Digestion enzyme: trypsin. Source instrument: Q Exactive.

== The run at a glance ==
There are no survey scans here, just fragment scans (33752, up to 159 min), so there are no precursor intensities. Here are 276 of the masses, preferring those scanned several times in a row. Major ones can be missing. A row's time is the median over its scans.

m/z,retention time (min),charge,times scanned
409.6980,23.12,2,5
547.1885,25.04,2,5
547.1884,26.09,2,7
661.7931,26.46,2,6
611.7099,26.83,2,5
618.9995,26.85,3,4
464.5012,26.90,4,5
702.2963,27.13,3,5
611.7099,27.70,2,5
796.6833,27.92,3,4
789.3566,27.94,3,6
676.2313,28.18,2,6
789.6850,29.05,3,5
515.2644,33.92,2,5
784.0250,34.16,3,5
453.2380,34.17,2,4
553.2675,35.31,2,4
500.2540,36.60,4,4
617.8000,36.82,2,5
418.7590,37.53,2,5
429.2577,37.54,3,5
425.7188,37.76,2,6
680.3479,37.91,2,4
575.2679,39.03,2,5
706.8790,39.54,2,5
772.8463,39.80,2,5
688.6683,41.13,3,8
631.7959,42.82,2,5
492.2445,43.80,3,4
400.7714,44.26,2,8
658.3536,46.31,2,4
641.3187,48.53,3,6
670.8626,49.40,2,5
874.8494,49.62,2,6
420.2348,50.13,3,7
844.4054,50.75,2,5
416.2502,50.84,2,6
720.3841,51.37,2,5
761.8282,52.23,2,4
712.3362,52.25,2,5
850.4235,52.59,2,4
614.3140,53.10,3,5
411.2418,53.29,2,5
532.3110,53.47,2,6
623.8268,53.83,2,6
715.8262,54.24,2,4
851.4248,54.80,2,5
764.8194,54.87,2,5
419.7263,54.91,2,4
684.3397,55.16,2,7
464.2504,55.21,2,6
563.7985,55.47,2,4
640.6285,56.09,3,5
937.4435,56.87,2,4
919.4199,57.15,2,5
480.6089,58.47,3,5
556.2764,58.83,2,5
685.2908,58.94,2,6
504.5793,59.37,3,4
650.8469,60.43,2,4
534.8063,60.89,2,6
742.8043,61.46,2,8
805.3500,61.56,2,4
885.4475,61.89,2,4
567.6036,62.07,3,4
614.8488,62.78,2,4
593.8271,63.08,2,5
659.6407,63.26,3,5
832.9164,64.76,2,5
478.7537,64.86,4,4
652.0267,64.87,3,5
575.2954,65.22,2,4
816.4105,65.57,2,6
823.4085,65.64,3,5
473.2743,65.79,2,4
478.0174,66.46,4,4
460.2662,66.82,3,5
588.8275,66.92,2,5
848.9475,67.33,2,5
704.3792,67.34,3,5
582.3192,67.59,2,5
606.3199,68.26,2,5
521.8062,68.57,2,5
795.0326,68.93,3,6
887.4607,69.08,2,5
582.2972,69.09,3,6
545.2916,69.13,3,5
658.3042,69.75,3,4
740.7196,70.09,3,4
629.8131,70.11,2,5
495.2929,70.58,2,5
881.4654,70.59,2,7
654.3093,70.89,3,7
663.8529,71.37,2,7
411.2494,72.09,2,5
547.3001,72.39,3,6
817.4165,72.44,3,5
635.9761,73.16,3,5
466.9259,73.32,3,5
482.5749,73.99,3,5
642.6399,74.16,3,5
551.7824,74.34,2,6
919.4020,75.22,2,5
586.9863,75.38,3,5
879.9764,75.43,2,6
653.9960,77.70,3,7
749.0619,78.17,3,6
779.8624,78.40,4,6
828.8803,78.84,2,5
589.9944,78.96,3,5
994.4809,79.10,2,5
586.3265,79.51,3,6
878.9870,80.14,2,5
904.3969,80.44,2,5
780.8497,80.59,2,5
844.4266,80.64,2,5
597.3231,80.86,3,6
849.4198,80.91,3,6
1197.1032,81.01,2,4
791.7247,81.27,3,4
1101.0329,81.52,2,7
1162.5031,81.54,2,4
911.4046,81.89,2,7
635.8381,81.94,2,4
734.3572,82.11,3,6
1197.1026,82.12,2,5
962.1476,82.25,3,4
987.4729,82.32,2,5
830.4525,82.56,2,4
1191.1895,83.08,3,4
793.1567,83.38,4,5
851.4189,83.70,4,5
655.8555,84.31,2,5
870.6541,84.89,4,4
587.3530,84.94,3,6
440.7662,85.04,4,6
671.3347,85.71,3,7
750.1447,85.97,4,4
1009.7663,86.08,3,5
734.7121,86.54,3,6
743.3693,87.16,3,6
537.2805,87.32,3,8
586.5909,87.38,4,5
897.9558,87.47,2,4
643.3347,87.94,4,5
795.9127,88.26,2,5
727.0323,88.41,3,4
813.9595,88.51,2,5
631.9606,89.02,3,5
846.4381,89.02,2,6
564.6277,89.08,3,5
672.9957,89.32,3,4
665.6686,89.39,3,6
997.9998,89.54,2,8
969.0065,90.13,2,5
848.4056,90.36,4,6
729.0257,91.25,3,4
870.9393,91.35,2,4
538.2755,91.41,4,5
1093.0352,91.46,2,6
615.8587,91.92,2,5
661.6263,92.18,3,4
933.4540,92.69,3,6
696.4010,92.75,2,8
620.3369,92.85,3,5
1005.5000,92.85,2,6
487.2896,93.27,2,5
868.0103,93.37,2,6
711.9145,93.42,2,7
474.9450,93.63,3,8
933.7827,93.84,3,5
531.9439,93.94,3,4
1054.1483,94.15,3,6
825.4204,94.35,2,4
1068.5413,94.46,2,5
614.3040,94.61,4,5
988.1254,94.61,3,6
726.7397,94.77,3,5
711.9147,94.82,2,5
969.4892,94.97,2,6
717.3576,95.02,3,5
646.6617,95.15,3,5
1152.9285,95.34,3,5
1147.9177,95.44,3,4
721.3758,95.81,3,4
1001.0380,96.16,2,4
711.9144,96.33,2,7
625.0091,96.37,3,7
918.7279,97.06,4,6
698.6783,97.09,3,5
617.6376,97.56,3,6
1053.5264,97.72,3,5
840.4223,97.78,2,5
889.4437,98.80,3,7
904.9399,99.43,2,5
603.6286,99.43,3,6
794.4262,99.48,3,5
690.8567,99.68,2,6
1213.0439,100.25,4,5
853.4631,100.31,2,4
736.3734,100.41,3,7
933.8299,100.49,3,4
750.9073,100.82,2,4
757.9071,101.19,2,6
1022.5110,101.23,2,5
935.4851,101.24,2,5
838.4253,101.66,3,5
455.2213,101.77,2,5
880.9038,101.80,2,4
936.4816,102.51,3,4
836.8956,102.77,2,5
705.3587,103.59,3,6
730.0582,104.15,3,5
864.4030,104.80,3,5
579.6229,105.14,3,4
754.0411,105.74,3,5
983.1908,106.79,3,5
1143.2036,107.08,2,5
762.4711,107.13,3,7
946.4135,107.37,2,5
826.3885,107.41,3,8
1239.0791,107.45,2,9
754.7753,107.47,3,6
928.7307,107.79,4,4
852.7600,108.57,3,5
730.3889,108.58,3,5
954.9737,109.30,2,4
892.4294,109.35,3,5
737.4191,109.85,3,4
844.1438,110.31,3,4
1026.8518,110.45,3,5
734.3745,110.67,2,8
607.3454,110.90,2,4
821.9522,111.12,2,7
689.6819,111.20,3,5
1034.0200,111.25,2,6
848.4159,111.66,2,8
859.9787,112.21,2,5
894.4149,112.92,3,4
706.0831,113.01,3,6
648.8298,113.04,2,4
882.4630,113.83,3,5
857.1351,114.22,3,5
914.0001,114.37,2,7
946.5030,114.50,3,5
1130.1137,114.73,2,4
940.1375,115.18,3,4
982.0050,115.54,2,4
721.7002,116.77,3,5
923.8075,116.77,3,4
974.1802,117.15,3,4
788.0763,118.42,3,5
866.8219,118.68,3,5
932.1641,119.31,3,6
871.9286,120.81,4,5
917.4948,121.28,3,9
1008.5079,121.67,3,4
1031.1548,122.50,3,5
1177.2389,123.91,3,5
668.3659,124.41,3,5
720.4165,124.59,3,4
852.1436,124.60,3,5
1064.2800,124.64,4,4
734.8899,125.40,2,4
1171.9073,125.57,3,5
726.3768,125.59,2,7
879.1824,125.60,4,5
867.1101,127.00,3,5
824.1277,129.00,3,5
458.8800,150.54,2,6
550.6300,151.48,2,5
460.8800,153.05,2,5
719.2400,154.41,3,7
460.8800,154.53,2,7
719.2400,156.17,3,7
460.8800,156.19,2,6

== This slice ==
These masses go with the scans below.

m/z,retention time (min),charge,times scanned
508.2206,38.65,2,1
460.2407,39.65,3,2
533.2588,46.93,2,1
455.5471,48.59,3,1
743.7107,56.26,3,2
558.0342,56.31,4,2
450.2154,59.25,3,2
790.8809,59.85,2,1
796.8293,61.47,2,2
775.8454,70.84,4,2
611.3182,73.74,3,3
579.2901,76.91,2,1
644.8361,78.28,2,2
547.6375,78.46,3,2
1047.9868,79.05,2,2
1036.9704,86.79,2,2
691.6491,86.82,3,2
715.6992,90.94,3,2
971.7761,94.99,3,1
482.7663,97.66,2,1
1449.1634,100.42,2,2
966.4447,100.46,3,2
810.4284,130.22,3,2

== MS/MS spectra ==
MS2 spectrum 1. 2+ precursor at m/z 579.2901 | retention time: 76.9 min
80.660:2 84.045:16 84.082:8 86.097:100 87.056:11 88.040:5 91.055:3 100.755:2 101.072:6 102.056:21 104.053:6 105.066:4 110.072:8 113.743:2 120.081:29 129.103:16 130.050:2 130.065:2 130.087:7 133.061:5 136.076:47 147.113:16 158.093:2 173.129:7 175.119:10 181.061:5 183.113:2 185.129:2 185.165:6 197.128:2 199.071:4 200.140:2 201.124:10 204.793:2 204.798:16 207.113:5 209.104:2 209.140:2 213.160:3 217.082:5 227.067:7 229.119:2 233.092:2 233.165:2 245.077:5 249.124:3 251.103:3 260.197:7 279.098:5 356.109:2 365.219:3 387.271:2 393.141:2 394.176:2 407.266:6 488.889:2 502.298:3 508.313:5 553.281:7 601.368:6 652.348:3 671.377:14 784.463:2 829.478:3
Peak assignments:
86.097,immonium L/I
136.076,immonium Y
120.081,immonium F
102.056,a1
129.103,y1-18
147.113,y1
84.045,immonium E-18
671.377,y5
84.082,immonium K-17
227.067,b2-18
260.197,y2
130.087,y1-17
407.266,y3
508.313,y4
88.040,immonium D
217.082,a2
245.077,b2
249.124,internal-TF
356.109,b3-18
784.463,y6
Putative IDs:
  EDEIYTFLK 0.98

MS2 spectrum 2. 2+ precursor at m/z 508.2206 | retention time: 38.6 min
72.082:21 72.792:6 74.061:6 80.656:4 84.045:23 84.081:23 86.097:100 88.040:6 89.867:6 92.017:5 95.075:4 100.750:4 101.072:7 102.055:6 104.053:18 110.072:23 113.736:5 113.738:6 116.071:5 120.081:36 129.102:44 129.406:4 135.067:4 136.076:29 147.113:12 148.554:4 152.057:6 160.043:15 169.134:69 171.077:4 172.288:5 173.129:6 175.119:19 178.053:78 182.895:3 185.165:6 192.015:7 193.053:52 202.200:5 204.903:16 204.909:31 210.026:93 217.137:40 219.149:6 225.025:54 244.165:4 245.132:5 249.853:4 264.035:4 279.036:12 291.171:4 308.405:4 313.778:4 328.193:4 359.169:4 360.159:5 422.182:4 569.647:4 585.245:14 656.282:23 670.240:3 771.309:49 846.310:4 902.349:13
Peak assignments:
86.097,immonium L/I
771.309,y6
217.137,a2
136.076,immonium Y
656.282,y5
175.119,y1
104.053,immonium M
585.245,y4
902.349,y7
88.040,immonium D
245.132,b2
360.159,b3
422.182,y3
Putative IDs:
  LMDAYC[+57.0215]SR 0.99

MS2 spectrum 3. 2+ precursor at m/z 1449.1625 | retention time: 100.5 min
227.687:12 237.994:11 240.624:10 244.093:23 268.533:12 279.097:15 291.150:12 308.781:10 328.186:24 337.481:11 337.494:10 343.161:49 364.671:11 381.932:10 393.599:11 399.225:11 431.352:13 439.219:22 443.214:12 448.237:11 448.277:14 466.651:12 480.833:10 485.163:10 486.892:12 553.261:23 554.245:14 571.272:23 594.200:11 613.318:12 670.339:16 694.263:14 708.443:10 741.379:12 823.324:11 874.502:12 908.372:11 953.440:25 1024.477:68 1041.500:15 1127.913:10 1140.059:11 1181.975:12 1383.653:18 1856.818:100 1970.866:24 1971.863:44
Peak assignments:
1856.818,y17
1024.477,y10
343.161,b3
1971.863,y18 13C
953.440,y9
328.186,internal-DVL
1970.866,y18
244.093,b2
571.272,b5
553.261,b5-18
439.219,b4-17
670.339,b6
1041.500,b9
448.277,y4
554.245,b5-17
443.214,internal-DVLD
741.379,b7
399.225,internal-LDVA
Putative IDs:
  QDVLDVAWNPFDDNMIASSSEDTTVK 0.90

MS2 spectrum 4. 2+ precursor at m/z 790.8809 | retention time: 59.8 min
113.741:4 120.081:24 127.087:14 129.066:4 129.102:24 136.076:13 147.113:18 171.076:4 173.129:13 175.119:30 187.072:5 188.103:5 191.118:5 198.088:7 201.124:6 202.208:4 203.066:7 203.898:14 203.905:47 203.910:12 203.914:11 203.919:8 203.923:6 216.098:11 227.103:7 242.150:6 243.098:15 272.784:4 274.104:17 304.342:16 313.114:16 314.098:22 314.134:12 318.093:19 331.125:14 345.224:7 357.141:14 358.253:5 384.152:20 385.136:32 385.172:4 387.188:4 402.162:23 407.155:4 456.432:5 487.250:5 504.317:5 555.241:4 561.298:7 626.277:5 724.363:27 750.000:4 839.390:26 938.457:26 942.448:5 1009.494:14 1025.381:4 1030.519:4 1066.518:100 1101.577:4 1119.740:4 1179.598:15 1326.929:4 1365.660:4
Peak assignments:
1066.518,y10
385.136,b4-17
175.119,y1
724.363,y6
938.457,y8
839.390,y7
402.162,b4
314.098,b3-17
384.152,b4-18
274.104,internal-SDA
313.114,b3-18
1179.598,y11
1009.494,y9
331.125,b3
136.076,immonium Y
216.098,b2
198.088,b2-18
203.066,internal-SD
345.224,y3
561.298,y5
242.150,internal-ALG
188.103,a2
626.277,b7-17
187.072,internal-DA
555.241,b6-17
1365.660,y13
129.066,internal-GA
387.188,internal-SDAL
Putative IDs:
  QSDALGAVDYSEAVR 0.99

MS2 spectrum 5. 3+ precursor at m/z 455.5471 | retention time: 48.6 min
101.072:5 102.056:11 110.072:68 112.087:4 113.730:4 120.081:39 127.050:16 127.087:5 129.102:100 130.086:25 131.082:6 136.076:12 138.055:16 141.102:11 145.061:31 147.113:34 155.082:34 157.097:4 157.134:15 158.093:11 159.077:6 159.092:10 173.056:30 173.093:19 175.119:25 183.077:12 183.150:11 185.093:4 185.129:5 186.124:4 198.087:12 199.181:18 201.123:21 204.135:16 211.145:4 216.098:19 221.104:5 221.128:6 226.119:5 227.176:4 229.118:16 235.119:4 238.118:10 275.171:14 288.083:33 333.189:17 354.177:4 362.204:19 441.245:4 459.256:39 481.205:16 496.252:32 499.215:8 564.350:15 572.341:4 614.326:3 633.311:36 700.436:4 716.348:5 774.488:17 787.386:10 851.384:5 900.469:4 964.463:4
Peak assignments:
110.072,immonium H
633.311,y5
288.083,b3
496.252,y4
145.061,a2
173.056,b2
175.119,y1
333.189,y3
136.076,immonium Y
158.093,y1-17
787.386,y7-64
851.384,y7
716.348,y6-64
112.087,immonium R-17
900.469,y8-64
964.463,y8
Putative IDs:
  DGDLLAM[+15.9949]HYTGR 0.99

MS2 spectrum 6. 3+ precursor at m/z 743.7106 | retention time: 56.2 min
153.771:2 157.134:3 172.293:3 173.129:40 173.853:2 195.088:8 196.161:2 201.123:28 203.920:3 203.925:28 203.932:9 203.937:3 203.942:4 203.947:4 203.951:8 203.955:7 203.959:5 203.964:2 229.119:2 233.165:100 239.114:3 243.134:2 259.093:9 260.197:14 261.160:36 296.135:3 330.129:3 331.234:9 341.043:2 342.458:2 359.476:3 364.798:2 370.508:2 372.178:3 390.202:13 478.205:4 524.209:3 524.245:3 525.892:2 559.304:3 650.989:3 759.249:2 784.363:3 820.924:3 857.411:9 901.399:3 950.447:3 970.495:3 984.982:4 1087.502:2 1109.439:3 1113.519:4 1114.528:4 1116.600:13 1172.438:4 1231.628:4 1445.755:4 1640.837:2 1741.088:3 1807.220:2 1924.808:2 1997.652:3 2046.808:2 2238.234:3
Peak assignments:
233.165,a2
261.160,b2
201.123,internal-ID-28
260.197,y2
390.202,b3
1116.600,y11
259.093,internal-EE
331.234,y3
195.088,internal-GH
1231.628,y12
1445.755,y14
1114.528,b10 13C
984.982,y19^2
1113.519,b10
296.135,internal-GHT
330.129,internal-EEA
239.114,internal-HT
372.178,internal-LEE
784.363,b7
243.134,internal-LE
229.119,internal-ID
Putative IDs:
  FLEEAGHTIDGGTRGEVEAIK 0.90

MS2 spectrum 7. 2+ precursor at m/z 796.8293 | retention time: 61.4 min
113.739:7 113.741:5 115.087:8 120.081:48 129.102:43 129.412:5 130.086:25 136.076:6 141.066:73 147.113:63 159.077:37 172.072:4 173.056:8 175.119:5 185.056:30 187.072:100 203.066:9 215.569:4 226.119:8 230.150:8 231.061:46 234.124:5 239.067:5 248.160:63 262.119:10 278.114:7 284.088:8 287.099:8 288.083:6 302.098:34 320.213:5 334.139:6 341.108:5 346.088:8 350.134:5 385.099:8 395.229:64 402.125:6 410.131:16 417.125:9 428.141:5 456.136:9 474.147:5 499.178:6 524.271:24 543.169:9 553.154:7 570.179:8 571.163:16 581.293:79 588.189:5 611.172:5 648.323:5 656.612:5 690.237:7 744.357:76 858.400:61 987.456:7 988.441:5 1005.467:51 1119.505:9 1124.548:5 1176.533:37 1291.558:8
Peak assignments:
187.072,b2
581.293,y5
744.357,y6
395.229,y3
147.113,y1
248.160,y2
858.400,y7
1005.467,y8
120.081,immonium F
231.061,internal-DD
129.102,y1-18
1176.533,y10
159.077,a2
302.098,b3
130.086,y1-17
524.271,y4
571.163,b6-17
262.119,internal-NF
203.066,internal-DD-28
417.125,b4
1119.505,y9
456.136,b5-18
287.099,internal-DGN
346.088,internal-DDD
284.088,b3-18
570.179,b6-18
1291.558,y11
173.056,internal-DG
230.150,y2-18
278.114,internal-NY
987.456,y8-18
334.139,internal-GEF
288.083,internal-DDG
402.125,internal-DDGN
136.076,immonium Y
988.441,y8-17
588.189,b6
350.134,internal-YGE
234.124,internal-NF-28
474.147,b5
172.072,internal-GN
Putative IDs:
  ADDDGNFNYGEFTK 0.99

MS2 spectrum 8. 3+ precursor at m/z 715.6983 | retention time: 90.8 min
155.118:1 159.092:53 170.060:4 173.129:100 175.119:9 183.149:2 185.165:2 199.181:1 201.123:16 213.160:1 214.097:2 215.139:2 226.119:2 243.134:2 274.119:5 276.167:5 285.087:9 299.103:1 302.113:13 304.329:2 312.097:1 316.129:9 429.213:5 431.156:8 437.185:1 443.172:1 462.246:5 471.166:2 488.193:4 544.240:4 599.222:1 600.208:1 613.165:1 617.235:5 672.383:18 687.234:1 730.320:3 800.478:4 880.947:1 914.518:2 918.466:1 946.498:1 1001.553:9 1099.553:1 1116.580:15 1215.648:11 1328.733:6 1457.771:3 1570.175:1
Peak assignments:
173.129,a2
159.092,immonium W
672.383,y5
201.123,b2
1116.580,y9
302.113,internal-WD
1215.648,y10
1001.553,y8
175.119,y1
316.129,internal-WE
431.156,internal-DWE
1328.733,y11
462.246,y3
429.213,internal-WEL
617.235,internal-WDWE
276.167,y2
274.119,internal-WD-28
800.478,y6
488.193,internal-WDW
544.240,internal-DWEL
1457.771,y12
185.165,internal-LV-28
215.139,internal-EL-28
243.134,internal-EL
914.518,y7
1099.553,y9-17
213.160,internal-LV
Putative IDs:
  TVWDWELVN[+0.9840]SNKPIWTR 0.99

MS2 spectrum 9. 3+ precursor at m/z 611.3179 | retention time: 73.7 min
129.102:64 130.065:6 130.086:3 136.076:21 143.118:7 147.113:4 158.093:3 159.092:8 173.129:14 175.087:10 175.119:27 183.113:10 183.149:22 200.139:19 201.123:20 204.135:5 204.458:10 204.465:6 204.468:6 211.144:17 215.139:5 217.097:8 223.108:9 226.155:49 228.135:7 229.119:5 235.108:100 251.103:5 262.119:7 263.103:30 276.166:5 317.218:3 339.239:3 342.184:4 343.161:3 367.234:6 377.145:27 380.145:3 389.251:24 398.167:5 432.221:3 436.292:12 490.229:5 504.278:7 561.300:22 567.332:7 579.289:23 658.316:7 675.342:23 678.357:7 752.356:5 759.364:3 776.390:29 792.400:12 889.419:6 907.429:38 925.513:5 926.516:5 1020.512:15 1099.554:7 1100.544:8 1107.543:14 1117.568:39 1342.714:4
Peak assignments:
235.108,a2
226.155,internal-PK
1117.568,y10
907.429,y8
263.103,b2
776.390,y7
377.145,b3
175.119,y1
389.251,y3
675.342,y6
183.149,internal-LP-28
561.300,y5
201.123,internal-DL-28
200.139,internal-NL-28
211.144,internal-LP
1020.512,y9
436.292,internal-LPKP
1100.544,y10-17
567.332,internal-PKPIM
658.316,y6-17
504.278,y4
1099.554,y10-18
262.119,internal-FN
228.135,internal-NL
889.419,y8-18
926.516,b8 13C
215.139,internal-LT
490.229,b4
229.119,internal-DL
925.513,b8
276.166,y2
342.184,internal-PIM
1342.714,y12
759.364,y7-17
158.093,y1-17
339.239,internal-LPK
Putative IDs:
  DFNLPKPIMTNGDLTR 0.99

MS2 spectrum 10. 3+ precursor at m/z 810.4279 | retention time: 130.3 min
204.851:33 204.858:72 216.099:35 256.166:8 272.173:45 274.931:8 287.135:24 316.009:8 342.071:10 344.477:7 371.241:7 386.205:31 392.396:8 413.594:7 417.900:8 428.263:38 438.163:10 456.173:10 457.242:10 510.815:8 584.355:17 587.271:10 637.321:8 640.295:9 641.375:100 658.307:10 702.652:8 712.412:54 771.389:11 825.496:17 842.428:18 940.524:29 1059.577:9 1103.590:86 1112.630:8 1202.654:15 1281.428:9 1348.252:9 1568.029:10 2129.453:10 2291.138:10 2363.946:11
Peak assignments:
641.375,y7
1103.590,y11
712.412,y8
272.173,y2
428.263,y4
216.099,internal-SQ
386.205,internal-AVSQ
940.524,y10
287.135,internal-SQA
842.428,b9
584.355,y6
825.496,y9
1202.654,y12
771.389,b8
456.173,b5-18
587.271,b6
658.307,b7
640.295,b7-18
256.166,internal-ALA
371.241,y3
Putative IDs:
  EAADSLALAVSQAVYDLAGGVGVRP 0.75
  something unlisted 0.25

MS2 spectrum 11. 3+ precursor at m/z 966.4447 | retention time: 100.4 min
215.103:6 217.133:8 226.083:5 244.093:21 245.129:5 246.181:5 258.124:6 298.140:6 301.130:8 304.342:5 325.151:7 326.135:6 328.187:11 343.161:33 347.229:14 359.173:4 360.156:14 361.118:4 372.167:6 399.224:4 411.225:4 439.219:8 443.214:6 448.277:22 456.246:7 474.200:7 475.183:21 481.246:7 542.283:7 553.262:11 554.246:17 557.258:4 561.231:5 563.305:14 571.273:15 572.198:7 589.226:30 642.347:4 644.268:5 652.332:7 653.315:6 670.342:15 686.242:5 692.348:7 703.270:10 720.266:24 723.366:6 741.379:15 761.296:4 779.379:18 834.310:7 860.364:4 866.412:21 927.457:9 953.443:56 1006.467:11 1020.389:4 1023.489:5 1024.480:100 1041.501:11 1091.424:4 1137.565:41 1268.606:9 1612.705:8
The same neutral mass as scan 3, in a different charge state and at about the same time. The peaks in common include scan 3's b3, b5, b6, b7, b9, y4, y9 and y10.
Peak assignments:
1024.480,y10
953.443,y9
1137.565,y11
343.161,b3
589.226,internal-PFDDN
720.266,internal-PFDDNM
448.277,y4
475.183,internal-PFDD
244.093,b2
866.412,y8
779.379,y7
554.246,b5-17
670.342,b6
571.273,b5
741.379,b7
360.156,internal-PFD
347.229,y3
563.305,y5
328.187,internal-DVL
553.262,b5-18
1041.501,b9
1006.467,y10-18
927.457,b8
1268.606,y12
217.133,internal-PF-28
1612.705,y15
439.219,b4-17
301.130,internal-WN
456.246,b4
692.348,y6
474.200,internal-NPFD
652.332,b6-18
325.151,b3-18
653.315,b6-17
258.124,internal-AW
215.103,internal-DV
326.135,b3-17
443.214,internal-DVLD
372.167,internal-AWN
723.366,b7-18
245.129,internal-PF
246.181,y2
226.083,b2-18
1023.489,b9-18
642.347,a6
359.173,internal-NPF
399.224,internal-LDVA
361.118,internal-DNM
Putative IDs:
  QDVLDVAWNPFDDNMIASSSEDTTVK 0.99

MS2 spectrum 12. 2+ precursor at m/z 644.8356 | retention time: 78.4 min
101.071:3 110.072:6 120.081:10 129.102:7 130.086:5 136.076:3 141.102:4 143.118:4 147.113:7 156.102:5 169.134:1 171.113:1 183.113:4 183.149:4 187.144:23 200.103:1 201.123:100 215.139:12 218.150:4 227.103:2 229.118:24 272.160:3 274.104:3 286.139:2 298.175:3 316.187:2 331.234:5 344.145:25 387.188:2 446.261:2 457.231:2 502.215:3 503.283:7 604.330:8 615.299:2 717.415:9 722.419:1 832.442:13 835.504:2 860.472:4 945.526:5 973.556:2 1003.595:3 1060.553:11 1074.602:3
Peak assignments:
201.123,a2
344.145,b3
229.118,b2
187.144,internal-LT-28
832.442,y8
215.139,internal-LT
1060.553,y10
717.415,y7
604.330,y6
147.113,y1
129.102,y1-18
503.283,y5
945.526,y9
331.234,y3
130.086,y1-17
218.150,y2
274.104,internal-TGD
272.160,internal-LTG
446.261,y4
286.139,internal-GDL
387.188,internal-DLTG
457.231,b4
Putative IDs:
  DIDLDLTGDLAK 0.99

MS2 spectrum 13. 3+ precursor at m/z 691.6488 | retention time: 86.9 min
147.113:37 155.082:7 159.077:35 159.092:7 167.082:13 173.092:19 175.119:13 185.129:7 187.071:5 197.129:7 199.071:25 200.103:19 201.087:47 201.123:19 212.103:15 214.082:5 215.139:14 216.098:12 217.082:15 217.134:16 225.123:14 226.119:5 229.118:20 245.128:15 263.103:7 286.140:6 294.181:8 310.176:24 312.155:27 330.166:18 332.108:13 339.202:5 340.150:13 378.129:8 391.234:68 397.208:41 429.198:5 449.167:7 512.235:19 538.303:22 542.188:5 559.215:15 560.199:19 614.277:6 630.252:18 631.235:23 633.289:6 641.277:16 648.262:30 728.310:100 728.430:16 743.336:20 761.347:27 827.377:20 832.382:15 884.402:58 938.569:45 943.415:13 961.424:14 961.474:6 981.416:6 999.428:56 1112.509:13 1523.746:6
Peak assignments:
728.310,y6
884.402,y8
999.428,y9
201.087,internal-AE
397.208,y3
147.113,y1
159.077,internal-DA-28
648.262,b6
761.347,b7
199.071,internal-SE-18
310.176,y2
631.235,b6-17
827.377,y7
229.118,internal-LD
743.336,b7-18
560.199,b5-17
173.092,internal-AE-28
512.235,y4
200.103,b2
201.123,internal-LD-28
630.252,b6-18
641.277,y5
217.082,internal-SE
559.215,b5-18
832.382,b8
961.424,b9
943.415,b9-18
1112.509,y10
332.108,internal-SED
378.129,internal-FDD
263.103,internal-FD
185.129,internal-AL
449.167,internal-AFDD
981.416,y9-18
286.140,internal-LDG
429.198,internal-AELD
187.071,internal-DA
Putative IDs:
  QAFDDALAELDGVSEDSYK 0.99

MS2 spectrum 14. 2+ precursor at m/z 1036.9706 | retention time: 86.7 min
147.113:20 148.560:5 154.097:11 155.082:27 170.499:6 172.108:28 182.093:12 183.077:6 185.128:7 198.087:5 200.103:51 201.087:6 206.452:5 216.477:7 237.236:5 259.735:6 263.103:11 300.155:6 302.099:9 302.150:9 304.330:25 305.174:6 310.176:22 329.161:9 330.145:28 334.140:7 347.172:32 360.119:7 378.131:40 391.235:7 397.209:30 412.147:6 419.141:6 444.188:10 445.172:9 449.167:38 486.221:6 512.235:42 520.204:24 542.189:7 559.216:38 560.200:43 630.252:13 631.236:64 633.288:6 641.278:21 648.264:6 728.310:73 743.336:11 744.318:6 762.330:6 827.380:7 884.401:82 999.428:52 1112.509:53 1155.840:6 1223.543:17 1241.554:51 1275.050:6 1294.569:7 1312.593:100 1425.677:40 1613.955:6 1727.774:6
Same neutral mass as scan 13, in a different charge state and at about the same time. The peaks in common include scan 13's y3, y4, y5, y6, y7, y8, y9 and y10.
Peak assignments:
1312.593,y12
884.401,y8
728.310,y6
631.236,b6-17
1112.509,y10
999.428,y9
200.103,b2
1241.554,y11
560.200,b5-17
512.235,y4
1425.677,y13
378.131,internal-FDD
449.167,internal-AFDD
559.216,b5-18
347.172,b3
397.209,y3
330.145,b3-17
172.108,a2
310.176,y2
641.278,y5
147.113,y1
1223.543,y11-18
630.252,b6-18
182.093,b2-18
263.103,internal-FD
743.336,b7-18
444.188,b4-18
302.099,internal-DDA
445.172,b4-17
329.161,b3-18
185.128,internal-AL
827.380,y7
334.140,internal-AFD
419.141,internal-SEDS
744.318,b7-17
300.155,internal-DAL
648.264,b6
201.087,internal-AE
183.077,b2-17
Putative IDs:
  QAFDDALAELDGVSEDSYK 0.99

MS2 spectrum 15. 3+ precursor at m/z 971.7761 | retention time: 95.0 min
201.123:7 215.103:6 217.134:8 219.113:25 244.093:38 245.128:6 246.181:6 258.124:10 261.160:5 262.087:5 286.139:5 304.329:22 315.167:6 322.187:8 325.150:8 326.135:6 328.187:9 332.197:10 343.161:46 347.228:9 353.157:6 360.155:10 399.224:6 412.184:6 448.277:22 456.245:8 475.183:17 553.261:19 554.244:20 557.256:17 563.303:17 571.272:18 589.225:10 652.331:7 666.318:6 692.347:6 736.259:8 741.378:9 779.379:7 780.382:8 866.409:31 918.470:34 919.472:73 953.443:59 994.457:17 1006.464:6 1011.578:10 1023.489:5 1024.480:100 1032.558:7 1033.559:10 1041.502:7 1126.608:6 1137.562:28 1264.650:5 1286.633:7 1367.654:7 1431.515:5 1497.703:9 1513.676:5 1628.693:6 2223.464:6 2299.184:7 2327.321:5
Compared with scan 11, this peptide measures about 15.99 Da heavier. Shared peaks include that scan's y4, y5, y6, y7, y8, y9, y10 and y11. Moved by the same mass: that scan's y15 to 1628.693.
Peak assignments:
1024.480,y10
953.443,y9
343.161,b3
244.093,b2
866.409,y8
1137.562,y11
448.277,y4
554.244,b5-17
553.261,b5-18
571.272,b5
475.183,internal-PFDD
563.303,y5
589.225,internal-PFDDN
258.124,internal-AW
360.155,internal-PFD
347.228,y3
328.187,internal-DVL
741.378,b7
217.134,internal-PF-28
736.259,internal-PFDDNM[+15.9949]
325.150,b3-18
456.245,b4
652.331,b6-18
779.379,y7
201.123,internal-TV
1041.502,b9
246.181,y2
692.347,y6
215.103,internal-DV
245.128,internal-PF
326.135,b3-17
399.224,internal-LDVA
1006.464,y10-18
1628.693,y15
315.167,a3
1023.489,b9-18
1513.676,y14
262.087,internal-NM[+15.9949]
286.139,internal-DVA
Putative IDs:
  QDVLDVAWNPFDDNM[+15.9949]IASSSEDTTVK 0.99

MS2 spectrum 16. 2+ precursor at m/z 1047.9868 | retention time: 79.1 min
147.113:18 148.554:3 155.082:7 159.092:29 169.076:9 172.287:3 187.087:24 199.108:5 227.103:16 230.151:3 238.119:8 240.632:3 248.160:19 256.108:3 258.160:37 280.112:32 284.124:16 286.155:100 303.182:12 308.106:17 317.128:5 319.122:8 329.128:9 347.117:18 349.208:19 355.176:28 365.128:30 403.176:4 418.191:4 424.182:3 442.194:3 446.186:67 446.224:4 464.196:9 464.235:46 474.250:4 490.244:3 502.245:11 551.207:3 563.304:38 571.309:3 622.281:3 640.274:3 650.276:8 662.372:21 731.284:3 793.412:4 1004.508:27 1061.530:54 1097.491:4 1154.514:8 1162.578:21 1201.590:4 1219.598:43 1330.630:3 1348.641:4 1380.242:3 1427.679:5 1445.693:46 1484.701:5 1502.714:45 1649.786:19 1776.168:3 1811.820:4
Peak assignments:
286.155,b2
446.186,b3
1061.530,y10
1445.693,y14
464.235,y4
1502.714,y15
1219.598,y12
563.304,y5
258.160,a2
280.112,internal-C[+57.0215]F-28
365.128,internal-C[+57.0215]FG
159.092,immonium W
1004.508,y9
662.372,y6
1162.578,y11
1649.786,y16
349.208,y3
248.160,y2
347.117,internal-WC[+57.0215]
147.113,y1
308.106,internal-C[+57.0215]F
284.124,internal-GPE
227.103,internal-PE
319.122,internal-WC[+57.0215]-28
650.276,b5
155.082,internal-GP
199.108,internal-PE-28
1427.679,y14-18
1484.701,y15-18
1348.641,y13
418.191,a3
793.412,y7
446.224,y4-18
1201.590,y12-18
551.207,internal-WC[+57.0215]FG
622.281,a5
1330.630,y13-18
230.151,y2-18
442.194,internal-PEGTG
Putative IDs:
  VWC[+57.0215]FGPEGTGPNMVVDTTK 0.99

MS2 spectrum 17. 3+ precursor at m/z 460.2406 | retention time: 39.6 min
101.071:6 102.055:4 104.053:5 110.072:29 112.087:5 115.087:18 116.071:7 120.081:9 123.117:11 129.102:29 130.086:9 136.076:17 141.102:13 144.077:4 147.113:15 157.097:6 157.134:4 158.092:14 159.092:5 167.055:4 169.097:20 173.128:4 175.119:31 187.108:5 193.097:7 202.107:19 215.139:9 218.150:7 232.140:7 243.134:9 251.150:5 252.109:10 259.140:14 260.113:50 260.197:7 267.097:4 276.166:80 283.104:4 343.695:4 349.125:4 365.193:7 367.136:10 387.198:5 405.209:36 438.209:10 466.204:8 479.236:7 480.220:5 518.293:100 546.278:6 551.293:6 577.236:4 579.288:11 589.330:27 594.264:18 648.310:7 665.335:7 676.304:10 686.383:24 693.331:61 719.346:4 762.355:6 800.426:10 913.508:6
Peak assignments:
518.293,y4
276.166,y2
693.331,b6
405.209,y3
175.119,y1
110.072,immonium H
589.330,y5
686.383,y6
169.097,internal-PA
259.140,y2-17
158.092,y1-17
141.102,internal-PA-28
579.288,b5
676.304,b6-17
800.426,y7
367.136,internal-DNH
252.109,internal-NH
438.209,a4
215.139,internal-IE-28
243.134,internal-IE
466.204,b4
479.236,internal-NHLN
365.193,internal-NHL
665.335,a6
551.293,a5
913.508,y8
187.108,a2
387.198,y3-18
112.087,immonium R-17
251.150,internal-HL
480.220,internal-DNHL
102.055,immonium E
343.695,y6^2
Putative IDs:
  VDNHLNPAIETR 0.99

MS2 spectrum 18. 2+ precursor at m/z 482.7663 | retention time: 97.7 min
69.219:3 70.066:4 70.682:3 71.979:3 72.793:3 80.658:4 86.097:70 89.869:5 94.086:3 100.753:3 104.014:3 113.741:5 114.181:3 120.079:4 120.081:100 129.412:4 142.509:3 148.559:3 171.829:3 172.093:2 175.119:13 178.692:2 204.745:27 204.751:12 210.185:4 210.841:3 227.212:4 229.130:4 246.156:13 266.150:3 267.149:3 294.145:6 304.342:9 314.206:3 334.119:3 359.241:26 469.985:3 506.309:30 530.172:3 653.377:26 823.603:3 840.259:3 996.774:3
Peak assignments: -
Putative IDs: unknown

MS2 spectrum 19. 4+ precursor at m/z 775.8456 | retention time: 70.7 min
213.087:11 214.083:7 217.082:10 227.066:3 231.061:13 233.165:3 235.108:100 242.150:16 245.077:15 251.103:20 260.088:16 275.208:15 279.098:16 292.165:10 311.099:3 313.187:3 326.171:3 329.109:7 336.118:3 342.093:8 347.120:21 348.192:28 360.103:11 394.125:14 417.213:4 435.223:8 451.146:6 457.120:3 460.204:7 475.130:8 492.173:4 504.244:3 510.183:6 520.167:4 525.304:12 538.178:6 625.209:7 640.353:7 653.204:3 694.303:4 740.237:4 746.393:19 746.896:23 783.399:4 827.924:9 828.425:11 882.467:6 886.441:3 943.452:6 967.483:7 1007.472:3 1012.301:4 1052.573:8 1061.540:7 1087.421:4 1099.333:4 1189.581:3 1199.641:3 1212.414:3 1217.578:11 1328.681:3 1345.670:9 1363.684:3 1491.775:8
Peak assignments:
235.108,b2
348.192,b3
746.896,y12^2 13C
347.120,internal-SSGD
746.393,y12^2
260.088,internal-SGD
275.208,y2
394.125,internal-DYD
525.304,y4
360.103,internal-DDE
828.425,y13^2 13C
827.924,y13^2
1491.775,y12
1052.573,y8
435.223,b4
342.093,internal-DDE-18
475.130,internal-DDED
640.353,y10^2
451.146,internal-GDYD
694.303,b7
417.213,b4-18
1087.421,b10
326.171,internal-PDL
336.118,internal-GDY
504.244,b5-18
1007.472,y16^2
Putative IDs:
  SFISSGDYDDEDDYPDLNERLESYKK 0.90

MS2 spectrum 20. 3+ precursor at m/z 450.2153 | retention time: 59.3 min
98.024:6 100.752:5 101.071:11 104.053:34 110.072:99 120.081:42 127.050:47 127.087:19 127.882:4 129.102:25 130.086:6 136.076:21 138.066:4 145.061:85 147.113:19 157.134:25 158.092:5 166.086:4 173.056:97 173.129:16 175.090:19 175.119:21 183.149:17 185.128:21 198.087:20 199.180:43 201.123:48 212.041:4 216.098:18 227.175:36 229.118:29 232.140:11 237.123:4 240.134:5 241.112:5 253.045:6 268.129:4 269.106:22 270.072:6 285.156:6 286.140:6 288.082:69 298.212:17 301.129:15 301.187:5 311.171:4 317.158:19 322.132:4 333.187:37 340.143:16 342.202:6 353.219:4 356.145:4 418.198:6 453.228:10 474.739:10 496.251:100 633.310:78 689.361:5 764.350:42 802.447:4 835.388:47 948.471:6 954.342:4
Relative to scan 5, this peptide measures about 16.00 Da lighter. Recurring here: that scan's b2, b3, y1, y3, y4 and y5. Shifted by that mass: that scan's y7 to 835.388, y8 to 948.471.
Peak assignments:
496.251,y4
110.072,immonium H
173.056,b2
145.061,a2
633.310,y5
288.082,b3
201.123,internal-DL-28
835.388,y7
199.180,internal-LL-28
764.350,y6
333.187,y3
227.175,internal-LL
104.053,immonium M
229.118,internal-DL
157.134,internal-LA-28
269.106,internal-MH
185.128,internal-LA
136.076,immonium Y
175.119,y1
317.158,y5^2
298.212,internal-LLA
340.143,internal-AMH
301.129,internal-HY
232.140,y2
474.739,y8^2
453.228,internal-LAMH
418.198,y7^2
286.140,internal-GDL
342.202,internal-DLL
948.471,y8
270.072,b3-18
241.112,internal-MH-28
158.092,y1-17
Putative IDs:
  DGDLLAMHYTGR 0.99

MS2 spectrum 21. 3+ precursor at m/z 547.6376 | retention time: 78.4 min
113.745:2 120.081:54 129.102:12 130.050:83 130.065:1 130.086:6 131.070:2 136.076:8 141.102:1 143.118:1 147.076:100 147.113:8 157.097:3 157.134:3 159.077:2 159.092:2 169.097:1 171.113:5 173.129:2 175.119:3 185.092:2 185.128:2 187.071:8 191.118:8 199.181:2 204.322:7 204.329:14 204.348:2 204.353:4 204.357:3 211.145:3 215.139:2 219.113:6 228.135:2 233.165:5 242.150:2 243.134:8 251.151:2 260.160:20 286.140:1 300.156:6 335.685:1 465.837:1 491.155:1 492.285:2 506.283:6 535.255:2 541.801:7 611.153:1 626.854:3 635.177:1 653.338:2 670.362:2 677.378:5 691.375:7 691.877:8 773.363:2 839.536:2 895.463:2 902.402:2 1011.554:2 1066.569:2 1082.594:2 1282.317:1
Peak assignments:
147.076,y1
130.050,y1-17
260.160,y2
691.877,b12^2 13C
187.071,internal-GE
243.134,y2-17
541.801,b9^2
691.375,b12^2
300.156,internal-LGE
506.283,b8^2
171.113,internal-VA
157.134,internal-AL-28
626.854,b11^2
670.362,b5
653.338,b5-17
1082.594,b9
159.077,internal-GE-28
242.150,y2-18
1011.554,b8
185.128,internal-AL
895.463,b7-17
335.685,b5^2
143.118,internal-VA-28
Putative IDs:
  RRLEDEIVALGELQ 0.90

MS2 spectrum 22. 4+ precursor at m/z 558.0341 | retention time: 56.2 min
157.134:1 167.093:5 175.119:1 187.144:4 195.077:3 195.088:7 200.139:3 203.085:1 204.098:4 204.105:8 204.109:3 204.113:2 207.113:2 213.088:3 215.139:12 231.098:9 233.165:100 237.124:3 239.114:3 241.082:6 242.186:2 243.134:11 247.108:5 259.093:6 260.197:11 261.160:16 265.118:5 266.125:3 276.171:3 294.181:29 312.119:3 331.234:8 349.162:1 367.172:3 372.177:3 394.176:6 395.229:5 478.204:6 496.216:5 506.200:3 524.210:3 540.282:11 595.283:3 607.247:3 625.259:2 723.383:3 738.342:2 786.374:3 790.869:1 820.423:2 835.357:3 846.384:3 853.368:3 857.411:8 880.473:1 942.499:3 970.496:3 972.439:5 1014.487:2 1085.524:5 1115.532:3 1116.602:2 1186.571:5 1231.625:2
The same neutral mass as scan 6, in a different charge state and at about the same time. Recurring here: scan 6's b2, y2, y3, y11 and y12.
Peak assignments:
233.165,a2
261.160,b2
260.197,y2
331.234,y3
723.383,y14^2
266.125,internal-AGH
372.177,internal-LEE
367.172,internal-AGHT
242.186,y2-18
820.423,y16^2
1116.602,y11
1231.625,y12
Putative IDs:
  FLEEAGHTIDGGTRGEVEAIK 0.90

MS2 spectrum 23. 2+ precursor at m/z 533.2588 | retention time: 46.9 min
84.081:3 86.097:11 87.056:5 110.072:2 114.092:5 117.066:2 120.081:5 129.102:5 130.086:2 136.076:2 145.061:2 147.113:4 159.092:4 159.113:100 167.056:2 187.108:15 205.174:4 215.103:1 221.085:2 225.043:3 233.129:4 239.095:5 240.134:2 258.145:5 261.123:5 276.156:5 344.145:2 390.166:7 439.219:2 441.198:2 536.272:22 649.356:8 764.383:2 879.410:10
Peak assignments:
159.113,a2
536.272,y4
187.108,b2
86.097,immonium L/I
879.410,y7
649.356,y5
390.166,internal-PYE
261.123,internal-PY
129.102,y1-18
276.156,y2
258.145,y2-18
233.129,internal-PY-28
147.113,y1
84.081,immonium K-17
441.198,internal-DDLP
344.145,internal-DDL
136.076,immonium Y
764.383,y6
439.219,y3
130.086,y1-17
215.103,internal-VD
Putative IDs:
  SVDDLPYEK 0.99

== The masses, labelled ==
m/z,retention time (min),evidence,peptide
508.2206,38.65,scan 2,LMDAYC[+57.0215]SR
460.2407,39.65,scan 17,VDNHLNPAIETR
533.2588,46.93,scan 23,SVDDLPYEK
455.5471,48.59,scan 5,DGDLLAM[+15.9949]HYTGR
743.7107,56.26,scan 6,FLEEAGHTIDGGTRGEVEAIK
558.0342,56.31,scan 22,FLEEAGHTIDGGTRGEVEAIK
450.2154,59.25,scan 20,DGDLLAMHYTGR
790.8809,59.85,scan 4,QSDALGAVDYSEAVR
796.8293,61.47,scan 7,ADDDGNFNYGEFTK
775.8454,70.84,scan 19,SFISSGDYDDEDDYPDLNERLESYKK
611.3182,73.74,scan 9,DFNLPKPIMTNGDLTR
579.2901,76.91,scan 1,EDEIYTFLK
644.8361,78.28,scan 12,DIDLDLTGDLAK
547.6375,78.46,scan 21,RRLEDEIVALGELQ
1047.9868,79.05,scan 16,VWC[+57.0215]FGPEGTGPNMVVDTTK
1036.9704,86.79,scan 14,QAFDDALAELDGVSEDSYK
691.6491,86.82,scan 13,QAFDDALAELDGVSEDSYK
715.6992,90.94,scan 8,TVWDWELVN[+0.9840]SNKPIWTR
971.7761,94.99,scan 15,QDVLDVAWNPFDDNM[+15.9949]IASSSEDTTVK
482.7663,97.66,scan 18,not assigned
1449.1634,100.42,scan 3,QDVLDVAWNPFDDNMIASSSEDTTVK
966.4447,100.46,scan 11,QDVLDVAWNPFDDNMIASSSEDTTVK
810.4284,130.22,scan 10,EAADSLALAVSQAVYDLAGGVGVRP (uncertain)